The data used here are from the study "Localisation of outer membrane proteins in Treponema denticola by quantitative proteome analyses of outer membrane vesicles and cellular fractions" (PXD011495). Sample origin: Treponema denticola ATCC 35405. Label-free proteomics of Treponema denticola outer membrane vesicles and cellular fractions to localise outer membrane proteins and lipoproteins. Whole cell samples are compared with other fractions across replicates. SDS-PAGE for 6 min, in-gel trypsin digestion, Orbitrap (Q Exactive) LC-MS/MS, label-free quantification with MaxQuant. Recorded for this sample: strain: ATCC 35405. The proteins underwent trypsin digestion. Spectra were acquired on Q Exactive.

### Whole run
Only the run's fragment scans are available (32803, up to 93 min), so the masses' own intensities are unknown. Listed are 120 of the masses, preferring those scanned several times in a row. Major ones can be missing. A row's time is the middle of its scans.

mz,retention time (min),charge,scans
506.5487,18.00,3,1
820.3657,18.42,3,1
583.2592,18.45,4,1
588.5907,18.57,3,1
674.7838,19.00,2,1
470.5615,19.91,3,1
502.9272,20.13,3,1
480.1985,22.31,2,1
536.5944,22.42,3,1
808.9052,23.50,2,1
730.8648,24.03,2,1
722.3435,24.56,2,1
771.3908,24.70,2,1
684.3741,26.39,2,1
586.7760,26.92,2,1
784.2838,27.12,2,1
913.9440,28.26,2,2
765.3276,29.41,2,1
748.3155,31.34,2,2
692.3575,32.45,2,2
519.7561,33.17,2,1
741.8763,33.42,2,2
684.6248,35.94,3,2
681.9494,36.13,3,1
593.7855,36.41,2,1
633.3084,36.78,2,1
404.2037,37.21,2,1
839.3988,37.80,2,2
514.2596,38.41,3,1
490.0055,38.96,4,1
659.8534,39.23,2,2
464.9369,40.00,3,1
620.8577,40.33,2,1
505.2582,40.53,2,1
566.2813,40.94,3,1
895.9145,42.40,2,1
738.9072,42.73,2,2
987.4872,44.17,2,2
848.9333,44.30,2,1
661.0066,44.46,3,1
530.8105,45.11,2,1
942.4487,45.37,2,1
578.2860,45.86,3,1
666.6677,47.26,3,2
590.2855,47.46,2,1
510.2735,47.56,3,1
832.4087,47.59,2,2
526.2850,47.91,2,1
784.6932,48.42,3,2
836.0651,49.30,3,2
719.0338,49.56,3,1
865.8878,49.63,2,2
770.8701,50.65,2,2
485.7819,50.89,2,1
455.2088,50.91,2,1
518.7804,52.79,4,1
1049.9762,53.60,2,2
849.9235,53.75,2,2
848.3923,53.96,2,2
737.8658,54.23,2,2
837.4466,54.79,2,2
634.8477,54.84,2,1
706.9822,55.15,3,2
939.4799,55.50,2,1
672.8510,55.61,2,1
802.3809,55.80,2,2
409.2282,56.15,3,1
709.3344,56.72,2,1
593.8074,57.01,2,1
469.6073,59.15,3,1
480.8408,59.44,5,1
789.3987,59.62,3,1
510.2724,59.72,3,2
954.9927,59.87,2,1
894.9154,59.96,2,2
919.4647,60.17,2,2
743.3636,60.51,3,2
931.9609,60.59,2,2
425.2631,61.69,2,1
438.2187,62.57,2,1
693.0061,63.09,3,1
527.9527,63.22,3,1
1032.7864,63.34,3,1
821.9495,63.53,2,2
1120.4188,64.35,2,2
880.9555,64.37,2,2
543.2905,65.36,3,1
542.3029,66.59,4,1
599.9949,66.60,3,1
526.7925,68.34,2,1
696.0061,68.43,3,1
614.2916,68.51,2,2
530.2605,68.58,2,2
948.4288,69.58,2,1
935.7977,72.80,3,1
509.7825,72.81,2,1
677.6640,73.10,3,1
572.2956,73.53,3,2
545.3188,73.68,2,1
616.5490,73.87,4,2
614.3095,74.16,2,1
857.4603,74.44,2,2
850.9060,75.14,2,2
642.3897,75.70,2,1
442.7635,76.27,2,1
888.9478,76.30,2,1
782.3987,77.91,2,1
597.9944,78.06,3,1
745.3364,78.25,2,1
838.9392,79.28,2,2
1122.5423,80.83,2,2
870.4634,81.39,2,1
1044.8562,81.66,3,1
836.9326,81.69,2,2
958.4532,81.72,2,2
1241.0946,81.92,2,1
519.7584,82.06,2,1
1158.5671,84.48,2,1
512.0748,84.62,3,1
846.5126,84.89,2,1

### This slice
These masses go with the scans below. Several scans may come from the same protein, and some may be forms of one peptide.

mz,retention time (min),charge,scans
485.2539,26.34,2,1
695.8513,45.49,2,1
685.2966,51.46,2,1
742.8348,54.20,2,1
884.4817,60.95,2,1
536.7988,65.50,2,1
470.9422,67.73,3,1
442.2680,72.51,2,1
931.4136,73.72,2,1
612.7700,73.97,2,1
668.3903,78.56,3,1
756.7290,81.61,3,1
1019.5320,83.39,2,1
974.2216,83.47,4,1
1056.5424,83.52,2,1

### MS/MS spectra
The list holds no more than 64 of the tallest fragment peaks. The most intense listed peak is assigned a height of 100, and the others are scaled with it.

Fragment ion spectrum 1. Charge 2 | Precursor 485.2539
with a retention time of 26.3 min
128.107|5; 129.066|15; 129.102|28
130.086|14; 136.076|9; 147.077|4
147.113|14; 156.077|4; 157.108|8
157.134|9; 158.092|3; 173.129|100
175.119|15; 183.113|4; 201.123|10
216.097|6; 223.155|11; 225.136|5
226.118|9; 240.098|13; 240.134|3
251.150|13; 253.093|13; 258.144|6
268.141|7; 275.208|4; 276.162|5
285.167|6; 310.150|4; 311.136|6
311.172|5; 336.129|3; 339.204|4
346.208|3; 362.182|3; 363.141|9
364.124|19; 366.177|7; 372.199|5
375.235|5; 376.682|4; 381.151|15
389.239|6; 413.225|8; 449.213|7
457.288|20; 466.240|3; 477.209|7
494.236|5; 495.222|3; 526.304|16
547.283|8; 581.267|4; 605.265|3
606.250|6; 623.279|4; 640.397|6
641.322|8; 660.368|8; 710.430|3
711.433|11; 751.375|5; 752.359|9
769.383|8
Likeliest peptide: SLQDHIEK (good)
Assigned peaks:
147.113	y1
389.239	y3
526.304	y4
641.322	y5
769.383	y6
201.123	b2
581.267	b5
129.102	y1-H2O
130.086	y1-NH3
258.144	y2-H2O
751.375	y6-H2O
752.359	y6-NH3
376.682	y6-NH3^2+
183.113	b2-H2O
311.172	b3-H2O
173.129	a2
366.177	int(DHI)
381.151	int(QDH)
494.236	int(LQDH)
495.222	int(DHIE)

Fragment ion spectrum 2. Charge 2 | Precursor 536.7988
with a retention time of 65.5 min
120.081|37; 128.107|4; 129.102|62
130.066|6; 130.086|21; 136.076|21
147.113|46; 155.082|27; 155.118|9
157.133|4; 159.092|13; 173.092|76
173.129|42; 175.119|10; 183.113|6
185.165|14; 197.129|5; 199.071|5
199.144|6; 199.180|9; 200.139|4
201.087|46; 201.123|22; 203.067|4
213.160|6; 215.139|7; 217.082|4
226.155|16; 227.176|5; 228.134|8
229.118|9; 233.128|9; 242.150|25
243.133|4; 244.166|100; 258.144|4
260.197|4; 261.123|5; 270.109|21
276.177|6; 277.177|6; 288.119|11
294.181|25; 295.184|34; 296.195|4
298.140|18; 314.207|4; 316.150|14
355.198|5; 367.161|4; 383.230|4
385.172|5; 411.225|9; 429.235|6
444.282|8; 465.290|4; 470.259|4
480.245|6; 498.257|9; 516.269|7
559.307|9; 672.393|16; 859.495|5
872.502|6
Likeliest peptide: AESILDSIPK (firm)
Assigned peaks:
147.113	y1
244.166	y2
444.282	y4
559.307	y5
672.393	y6
872.502	y8
201.087	b2
288.119	b3
129.102	y1-H2O
130.086	y1-NH3
226.155	y2-H2O
270.109	b3-H2O
173.092	a2
296.195	int(SIL-H2O)
298.140	int(LDS-H2O)
314.207	int(SIL)
316.150	int(LDS)
429.235	int(SILD)

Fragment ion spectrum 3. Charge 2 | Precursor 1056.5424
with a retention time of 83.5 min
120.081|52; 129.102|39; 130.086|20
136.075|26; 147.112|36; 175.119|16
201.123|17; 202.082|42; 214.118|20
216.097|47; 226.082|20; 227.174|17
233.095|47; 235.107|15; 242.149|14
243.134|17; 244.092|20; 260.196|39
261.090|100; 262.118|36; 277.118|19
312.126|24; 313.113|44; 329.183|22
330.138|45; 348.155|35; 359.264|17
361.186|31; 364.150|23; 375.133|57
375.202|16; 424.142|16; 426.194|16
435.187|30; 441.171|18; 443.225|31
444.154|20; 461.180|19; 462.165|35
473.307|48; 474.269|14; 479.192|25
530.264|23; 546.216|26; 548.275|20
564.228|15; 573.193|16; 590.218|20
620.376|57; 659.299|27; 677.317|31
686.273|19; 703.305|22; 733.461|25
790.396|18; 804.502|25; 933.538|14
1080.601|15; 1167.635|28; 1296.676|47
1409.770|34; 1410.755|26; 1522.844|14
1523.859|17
Likeliest peptide: MENSQLIESFEALFNVIK (firm)
Assigned peaks:
147.112	y1
260.196	y2
359.264	y3
473.307	y4
620.376	y5
733.461	y6
804.502	y7
933.538	y8
1080.601	y9
1167.635	y10
1296.676	y11
1409.770	y12
1522.844	y13
261.090	b2
375.133	b3
462.165	b4
590.218	b5
703.305	b6
129.102	y1-H2O
130.086	y1-NH3
444.154	b4-H2O
573.193	b5-NH3
686.273	b6-NH3
233.095	a2
202.082	int(NS)
214.118	int(NV)
216.097	int(SQ)
226.082	int(EN-H2O)
227.174	int(LI)
235.107	int(SF)
242.149	int(QL)
243.134	int(IE)
244.092	int(EN)
262.118	int(FN)
277.118	int(FE)
329.183	int(SQL)
330.138	int(NSQ)
348.155	int(FEA)
361.186	int(FNV)
364.150	int(ESF)
375.202	int(LFN)
435.187	int(SFEA)
443.225	int(NSQL)
474.269	int(LFNV)
120.081	imm F
1523.859	y13 M+1

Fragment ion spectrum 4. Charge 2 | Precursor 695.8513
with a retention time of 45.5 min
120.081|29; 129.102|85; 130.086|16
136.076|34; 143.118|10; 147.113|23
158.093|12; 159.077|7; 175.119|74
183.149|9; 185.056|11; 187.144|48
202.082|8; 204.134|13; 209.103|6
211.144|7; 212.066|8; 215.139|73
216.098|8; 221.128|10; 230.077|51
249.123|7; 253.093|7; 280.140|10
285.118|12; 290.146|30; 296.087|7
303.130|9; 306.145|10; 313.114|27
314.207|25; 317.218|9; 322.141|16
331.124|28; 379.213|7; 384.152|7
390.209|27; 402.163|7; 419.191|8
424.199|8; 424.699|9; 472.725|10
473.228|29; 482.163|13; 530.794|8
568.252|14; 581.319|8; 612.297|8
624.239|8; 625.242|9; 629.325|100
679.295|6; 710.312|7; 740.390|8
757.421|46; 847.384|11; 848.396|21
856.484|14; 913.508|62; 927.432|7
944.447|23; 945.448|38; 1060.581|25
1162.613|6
Likeliest peptide: DNTFGVKPIEDR (firm)
Assigned peaks:
175.119	y1
290.146	y2
419.191	y3
629.325	y5
757.421	y6
379.213	y6^2+
856.484	y7
913.508	y8
1060.581	y9
530.794	y9^2+
581.319	y10^2+
230.077	b2
331.124	b3
158.093	y1-NH3
402.163	y3-NH3
612.297	y5-NH3
740.390	y6-NH3
212.066	b2-H2O
313.114	b3-H2O
202.082	a2
303.130	a3
183.149	int(PI-CO)
211.144	int(PI)
216.098	int(NT)
221.128	int(TF-CO)
249.123	int(TF)
306.145	int(TFG)
120.081	imm F

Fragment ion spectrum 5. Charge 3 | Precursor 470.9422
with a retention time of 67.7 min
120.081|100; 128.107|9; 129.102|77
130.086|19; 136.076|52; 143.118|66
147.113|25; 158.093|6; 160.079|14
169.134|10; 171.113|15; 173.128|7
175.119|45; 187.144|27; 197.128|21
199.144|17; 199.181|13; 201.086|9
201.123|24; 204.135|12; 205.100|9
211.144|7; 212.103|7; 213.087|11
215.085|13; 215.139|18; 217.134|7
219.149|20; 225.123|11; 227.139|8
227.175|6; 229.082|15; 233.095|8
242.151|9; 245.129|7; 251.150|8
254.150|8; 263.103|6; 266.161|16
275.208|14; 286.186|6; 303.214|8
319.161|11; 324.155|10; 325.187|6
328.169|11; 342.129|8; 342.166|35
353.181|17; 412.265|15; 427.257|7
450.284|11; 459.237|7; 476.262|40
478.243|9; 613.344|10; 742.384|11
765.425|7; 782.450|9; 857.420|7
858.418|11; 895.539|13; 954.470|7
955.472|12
Likeliest peptide: GLMTLLQEIHKK (firm)
Assigned peaks:
147.113	y1
275.208	y2
412.265	y3
782.450	y6
895.539	y7
171.113	b2
129.102	y1-H2O
130.086	y1-NH3
765.425	y6-NH3
143.118	a2

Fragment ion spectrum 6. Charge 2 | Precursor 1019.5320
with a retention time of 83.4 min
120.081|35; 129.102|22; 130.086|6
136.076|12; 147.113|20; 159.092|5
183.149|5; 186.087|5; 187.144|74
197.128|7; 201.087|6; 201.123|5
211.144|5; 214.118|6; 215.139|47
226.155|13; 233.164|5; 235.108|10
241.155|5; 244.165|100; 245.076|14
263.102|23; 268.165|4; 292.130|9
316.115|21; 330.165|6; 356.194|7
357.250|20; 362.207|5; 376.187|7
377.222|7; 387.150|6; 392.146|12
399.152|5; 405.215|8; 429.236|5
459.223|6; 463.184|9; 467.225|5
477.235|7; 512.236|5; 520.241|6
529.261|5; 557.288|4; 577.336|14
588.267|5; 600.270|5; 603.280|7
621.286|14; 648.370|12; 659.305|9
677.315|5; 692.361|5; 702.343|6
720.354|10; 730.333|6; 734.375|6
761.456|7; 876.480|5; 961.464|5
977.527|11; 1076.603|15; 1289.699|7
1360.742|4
Likeliest peptide: TLFDEAANVVTDIAGYIPK picked at isotope +1 (firm)
Assigned peaks:
147.113	y1
244.165	y2
357.250	y3
577.336	y5
648.370	y6
761.456	y7
876.480	y8
977.527	y9
1076.603	y10
1289.699	y12
1360.742	y13
215.139	b2
362.207	b3
477.235	b4
677.315	b6
961.464	b9
129.102	y1-H2O
130.086	y1-NH3
226.155	y2-H2O
197.128	b2-H2O
459.223	b4-H2O
588.267	b5-H2O
659.305	b6-H2O
730.333	b7-H2O
187.144	a2
183.149	int(IP-CO)
186.087	int(AN)
201.087	int(EA)
201.123	int(VT)
211.144	int(IP)
214.118	int(NV)
235.108	int(FD-CO)
245.076	int(DE)
263.102	int(FD)
292.130	int(AGY)
316.115	int(DEA)
330.165	int(TDI)
356.194	int(AANV)
376.187	int(LFD)
387.150	int(DEAA)
392.146	int(FDE)
405.215	int(IAGY)
429.236	int(VTDI)
463.184	int(FDEA)
120.081	imm F
136.076	imm Y

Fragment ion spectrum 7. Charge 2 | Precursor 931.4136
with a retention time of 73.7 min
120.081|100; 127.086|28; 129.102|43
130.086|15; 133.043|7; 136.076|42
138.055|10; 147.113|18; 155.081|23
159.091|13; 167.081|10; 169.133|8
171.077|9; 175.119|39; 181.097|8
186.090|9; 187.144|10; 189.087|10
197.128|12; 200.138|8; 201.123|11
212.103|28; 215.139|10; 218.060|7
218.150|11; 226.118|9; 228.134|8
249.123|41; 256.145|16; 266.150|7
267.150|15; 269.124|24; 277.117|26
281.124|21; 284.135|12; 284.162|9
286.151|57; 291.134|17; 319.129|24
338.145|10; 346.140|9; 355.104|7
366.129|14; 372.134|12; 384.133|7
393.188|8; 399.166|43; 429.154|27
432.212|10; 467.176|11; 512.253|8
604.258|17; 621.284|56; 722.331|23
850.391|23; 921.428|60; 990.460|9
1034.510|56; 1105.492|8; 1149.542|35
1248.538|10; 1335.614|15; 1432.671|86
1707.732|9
Likeliest peptide: GPGGC(cam)PWDIAQTPMSMR picked at isotope +1 (firm)
Assigned peaks:
175.119	y1
393.188	y3
621.284	y5
722.331	y6
850.391	y7
921.428	y8
1034.510	y9
1149.542	y10
1335.614	y11
1432.671	y12
155.081	b2
212.103	b3
269.124	b4
429.154	b5
604.258	y5-NH3
127.086	a2
218.060	int(GC(cam))
372.134	int(PGGC(cam))
399.166	int(PWD)
512.253	int(PWDI)
133.043	imm C(cam)
159.091	imm W

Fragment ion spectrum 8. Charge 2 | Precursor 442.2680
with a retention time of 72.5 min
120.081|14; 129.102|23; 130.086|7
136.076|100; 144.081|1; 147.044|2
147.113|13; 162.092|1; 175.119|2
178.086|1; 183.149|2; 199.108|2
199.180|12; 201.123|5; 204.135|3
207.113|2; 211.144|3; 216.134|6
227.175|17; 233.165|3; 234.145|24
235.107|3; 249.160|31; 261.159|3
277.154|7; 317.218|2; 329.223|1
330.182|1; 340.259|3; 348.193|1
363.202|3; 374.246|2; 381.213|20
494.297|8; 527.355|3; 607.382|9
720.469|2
Likeliest peptide: YLLLFSK (firm)
Assigned peaks:
147.113	y1
234.145	y2
381.213	y3
494.297	y4
607.382	y5
720.469	y6
277.154	b2
129.102	y1-H2O
130.086	y1-NH3
216.134	y2-H2O
363.202	y3-H2O
249.160	a2
199.180	int(LL-CO)
207.113	int(FS-CO)
227.175	int(LL)
233.165	int(LF-CO)
235.107	int(FS)
261.159	int(LF)
330.182	int(LFS-H2O)
340.259	int(LLL)
348.193	int(LFS)
374.246	int(LLF)
120.081	imm F
136.076	imm Y

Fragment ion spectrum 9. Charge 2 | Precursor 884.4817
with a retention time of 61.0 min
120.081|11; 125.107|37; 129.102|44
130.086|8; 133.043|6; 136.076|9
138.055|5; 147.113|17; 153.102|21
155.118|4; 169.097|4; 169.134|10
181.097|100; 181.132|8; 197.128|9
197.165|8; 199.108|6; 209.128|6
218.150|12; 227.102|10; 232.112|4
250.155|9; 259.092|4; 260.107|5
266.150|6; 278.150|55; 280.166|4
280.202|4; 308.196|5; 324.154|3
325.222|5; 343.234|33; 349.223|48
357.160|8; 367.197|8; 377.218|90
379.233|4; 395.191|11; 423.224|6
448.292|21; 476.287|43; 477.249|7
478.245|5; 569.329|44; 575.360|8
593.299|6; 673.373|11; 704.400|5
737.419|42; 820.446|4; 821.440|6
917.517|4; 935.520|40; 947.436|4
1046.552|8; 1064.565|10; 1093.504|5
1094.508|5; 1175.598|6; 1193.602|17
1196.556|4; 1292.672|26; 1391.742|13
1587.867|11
Likeliest peptide: unidentified

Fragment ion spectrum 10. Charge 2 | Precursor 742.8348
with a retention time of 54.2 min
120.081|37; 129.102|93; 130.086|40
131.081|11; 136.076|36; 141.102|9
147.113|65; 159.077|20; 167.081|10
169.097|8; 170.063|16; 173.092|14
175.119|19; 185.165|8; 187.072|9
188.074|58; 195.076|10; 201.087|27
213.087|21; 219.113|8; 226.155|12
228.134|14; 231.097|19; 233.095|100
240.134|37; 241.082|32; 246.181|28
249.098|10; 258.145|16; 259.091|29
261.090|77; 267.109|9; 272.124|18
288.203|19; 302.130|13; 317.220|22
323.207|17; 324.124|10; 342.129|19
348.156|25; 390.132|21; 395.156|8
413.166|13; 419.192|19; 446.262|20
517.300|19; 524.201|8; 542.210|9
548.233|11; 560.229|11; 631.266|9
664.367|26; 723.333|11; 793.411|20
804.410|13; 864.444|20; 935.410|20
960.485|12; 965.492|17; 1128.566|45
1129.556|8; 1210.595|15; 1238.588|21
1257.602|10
Likeliest peptide: MEEETAEFAEAVK picked at isotope +1 (firm)
Assigned peaks:
147.113	y1
246.181	y2
317.220	y3
446.262	y4
517.300	y5
664.367	y6
793.411	y7
864.444	y8
965.492	y9
261.090	b2
390.132	b3
129.102	y1-H2O
130.086	y1-NH3
233.095	a2
272.124	int(AEA)
348.156	int(AEF)
419.192	int(AEFA)
120.081	imm F

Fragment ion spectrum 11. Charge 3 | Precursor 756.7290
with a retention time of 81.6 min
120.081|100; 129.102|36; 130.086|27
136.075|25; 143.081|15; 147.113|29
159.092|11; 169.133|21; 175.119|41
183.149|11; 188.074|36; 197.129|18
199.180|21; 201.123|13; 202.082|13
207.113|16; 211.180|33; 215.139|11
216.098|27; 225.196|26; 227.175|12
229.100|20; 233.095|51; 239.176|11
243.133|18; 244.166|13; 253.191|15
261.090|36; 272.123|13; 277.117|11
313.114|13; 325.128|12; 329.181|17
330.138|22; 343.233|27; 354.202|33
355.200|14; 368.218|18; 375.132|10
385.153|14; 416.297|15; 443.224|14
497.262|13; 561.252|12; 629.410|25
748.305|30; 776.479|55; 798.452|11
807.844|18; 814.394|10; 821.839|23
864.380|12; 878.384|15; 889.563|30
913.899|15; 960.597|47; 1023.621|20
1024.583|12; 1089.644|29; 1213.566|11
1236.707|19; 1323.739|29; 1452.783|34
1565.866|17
Against scan 3, the neutral mass is about 156.09 Da heavier. The peaks in common include that scan's b2 and b3. Moved by the same mass: that scan's y2 to 416.297 (y3 here), y4 to 629.410 (y5 here), y5 to 776.479 (y6 here), y6 to 889.563 (y7 here), y7 to 960.597 (y8 here).
Likeliest peptide: MENSQLIESFEALFNVIKR (firm)
Assigned peaks:
175.119	y1
416.297	y3
629.410	y5
776.479	y6
889.563	y7
960.597	y8
1089.644	y9
1236.707	y10
1323.739	y11
1452.783	y12
1565.866	y13
261.090	b2
375.132	b3
233.095	a2
329.181	int(SQL)
330.138	int(NSQ)
443.224	int(NSQL)
120.081	imm F

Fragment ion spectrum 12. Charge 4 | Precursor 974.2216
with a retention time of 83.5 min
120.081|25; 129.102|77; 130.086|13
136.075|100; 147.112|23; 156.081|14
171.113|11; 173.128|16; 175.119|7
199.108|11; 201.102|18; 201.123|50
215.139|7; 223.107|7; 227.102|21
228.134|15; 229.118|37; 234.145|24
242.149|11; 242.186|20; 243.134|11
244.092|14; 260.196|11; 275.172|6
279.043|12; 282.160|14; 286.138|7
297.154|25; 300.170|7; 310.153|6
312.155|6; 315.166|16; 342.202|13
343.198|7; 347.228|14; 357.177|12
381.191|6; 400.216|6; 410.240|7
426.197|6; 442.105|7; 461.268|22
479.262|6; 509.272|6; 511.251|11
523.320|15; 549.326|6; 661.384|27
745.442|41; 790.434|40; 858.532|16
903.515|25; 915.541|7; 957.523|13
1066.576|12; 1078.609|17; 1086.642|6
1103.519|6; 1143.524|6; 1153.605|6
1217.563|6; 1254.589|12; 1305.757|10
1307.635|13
Likeliest peptide: DILKPEEYDNPEYFFEHLIDMTSYLESINLSK picked at isotope +1 (good)
Assigned peaks:
147.112	y1
234.145	y2
347.228	y3
461.268	y4
661.384	y6
790.434	y7
903.515	y8
1066.576	y9
1153.605	y10
229.118	b2
342.202	b3
1103.519	b9
1217.563	b10
1254.589	b20^2+
129.102	y1-H2O
130.086	y1-NH3
275.172	b5-H2O^2+
201.123	a2
199.108	int(PE-CO)
215.139	int(LE-CO)
227.102	int(PE)
228.134	int(IN)
242.186	int(LK)
243.134	int(LE)
297.154	int(SIN-H2O)
315.166	int(SIN)
479.262	int(HLID)
120.081	imm F
136.075	imm Y

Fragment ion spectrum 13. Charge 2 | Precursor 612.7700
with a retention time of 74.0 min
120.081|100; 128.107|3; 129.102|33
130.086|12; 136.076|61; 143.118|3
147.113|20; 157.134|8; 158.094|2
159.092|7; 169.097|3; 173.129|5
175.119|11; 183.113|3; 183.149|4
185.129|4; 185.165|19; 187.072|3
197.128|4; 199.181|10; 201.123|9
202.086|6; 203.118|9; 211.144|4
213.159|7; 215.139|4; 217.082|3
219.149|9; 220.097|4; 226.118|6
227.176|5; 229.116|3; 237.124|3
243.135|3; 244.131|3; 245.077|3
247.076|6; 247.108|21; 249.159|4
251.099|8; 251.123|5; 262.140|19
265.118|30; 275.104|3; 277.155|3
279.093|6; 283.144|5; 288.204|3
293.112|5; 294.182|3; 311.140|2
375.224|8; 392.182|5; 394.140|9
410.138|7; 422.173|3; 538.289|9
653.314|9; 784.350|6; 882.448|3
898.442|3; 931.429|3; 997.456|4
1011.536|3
Likeliest peptide: EYFMDYLDK picked at isotope +1 (firm)
Assigned peaks:
147.113	y1
262.140	y2
375.224	y3
538.289	y4
653.314	y5
784.350	y6
931.429	y7
293.112	b2
129.102	y1-H2O
130.086	y1-NH3
244.131	y2-H2O
275.104	b2-H2O
422.173	b3-H2O
265.118	a2
201.123	int(LD-CO)
229.116	int(LD)
247.076	int(MD)
249.159	int(YL-CO)
277.155	int(YL)
283.144	int(YF-CO)
311.140	int(YF)
392.182	int(DYL)
410.138	int(MDY)
120.081	imm F
136.076	imm Y

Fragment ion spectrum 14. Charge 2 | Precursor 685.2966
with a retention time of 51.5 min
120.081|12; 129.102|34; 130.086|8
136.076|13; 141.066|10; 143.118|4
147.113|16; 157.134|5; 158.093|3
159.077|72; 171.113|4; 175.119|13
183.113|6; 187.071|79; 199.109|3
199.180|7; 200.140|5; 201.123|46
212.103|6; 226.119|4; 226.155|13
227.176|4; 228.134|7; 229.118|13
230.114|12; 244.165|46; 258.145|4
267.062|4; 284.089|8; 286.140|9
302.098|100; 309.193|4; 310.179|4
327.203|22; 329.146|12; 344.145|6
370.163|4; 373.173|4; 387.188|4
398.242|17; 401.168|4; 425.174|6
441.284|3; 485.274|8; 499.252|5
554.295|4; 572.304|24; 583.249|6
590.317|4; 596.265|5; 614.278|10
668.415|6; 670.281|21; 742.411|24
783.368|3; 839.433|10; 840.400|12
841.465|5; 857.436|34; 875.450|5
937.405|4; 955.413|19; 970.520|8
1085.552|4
Likeliest peptide: unassigned

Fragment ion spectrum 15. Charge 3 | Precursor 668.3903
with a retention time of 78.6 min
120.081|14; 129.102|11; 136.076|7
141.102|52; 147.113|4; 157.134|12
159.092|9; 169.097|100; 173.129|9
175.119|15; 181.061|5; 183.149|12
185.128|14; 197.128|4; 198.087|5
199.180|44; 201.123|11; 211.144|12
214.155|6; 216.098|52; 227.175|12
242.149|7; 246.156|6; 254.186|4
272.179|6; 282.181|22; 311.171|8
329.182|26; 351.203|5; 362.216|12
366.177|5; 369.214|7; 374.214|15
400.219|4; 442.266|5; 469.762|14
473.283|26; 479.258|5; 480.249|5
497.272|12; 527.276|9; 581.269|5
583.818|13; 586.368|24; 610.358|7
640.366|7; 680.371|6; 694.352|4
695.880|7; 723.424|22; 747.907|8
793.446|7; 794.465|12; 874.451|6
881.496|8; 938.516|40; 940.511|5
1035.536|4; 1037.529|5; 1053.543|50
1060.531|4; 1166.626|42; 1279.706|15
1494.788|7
Likeliest peptide: no confident match

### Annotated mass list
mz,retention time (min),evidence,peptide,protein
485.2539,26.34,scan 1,SLQDHIEK,Uncharacterized protein (Q73MI1)
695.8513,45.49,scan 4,DNTFGVKPIEDR,Glycoside-hydrolase family GH114 TIM-barrel domain-containing protein (Q73MA0)
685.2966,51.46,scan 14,unknown,-
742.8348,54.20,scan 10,MEEETAEFAEAVK picked at isotope +1,MazG family protein (Q73KD2)
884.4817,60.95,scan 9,unknown,-
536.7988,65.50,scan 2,AESILDSIPK,MazG family protein (Q73KD2)
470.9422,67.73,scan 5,GLMTLLQEIHKK,Glycoside-hydrolase family GH114 TIM-barrel domain-containing protein (Q73MA0)
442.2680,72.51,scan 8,YLLLFSK,Uncharacterized protein (Q73MI1)
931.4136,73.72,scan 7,GPGGC(cam)PWDIAQTPMSMR picked at isotope +1,MazG family protein (Q73KD2)
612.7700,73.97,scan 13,EYFMDYLDK picked at isotope +1,Glycoside-hydrolase family GH114 TIM-barrel domain-containing protein (Q73MA0)
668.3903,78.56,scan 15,unknown,-
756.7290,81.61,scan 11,MENSQLIESFEALFNVIKR,MazG family protein (Q73KD2)
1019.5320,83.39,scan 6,TLFDEAANVVTDIAGYIPK picked at isotope +1,Uncharacterized protein (Q73MI1)
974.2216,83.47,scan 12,DILKPEEYDNPEYFFEHLIDMTSYLESINLSK picked at isotope +1,Uncharacterized protein (Q73MI1)
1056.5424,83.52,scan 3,MENSQLIESFEALFNVIK,MazG family protein (Q73KD2)

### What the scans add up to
- Scans 1, 6, 8 and 12: 4 peptides of Uncharacterized protein (TDE_1527, Q73MI1). These scans cover residues 92-98, 106-124, 132-163 and 235-242 of its 303 residues.
- Scans 2, 3, 7, 10 and 11: 5 peptides of MazG family protein (TDE_2286, Q73KD2). These scans cover residues 1-19, 22-38, 147-156 and 188-200 of its 281 residues.
- Scans 4, 5 and 13: 3 peptides of Glycoside-hydrolase family GH114 TIM-barrel domain-containing protein (TDE_1609, Q73MA0). These scans cover residues 154-165 and 207-227 of its 273 residues.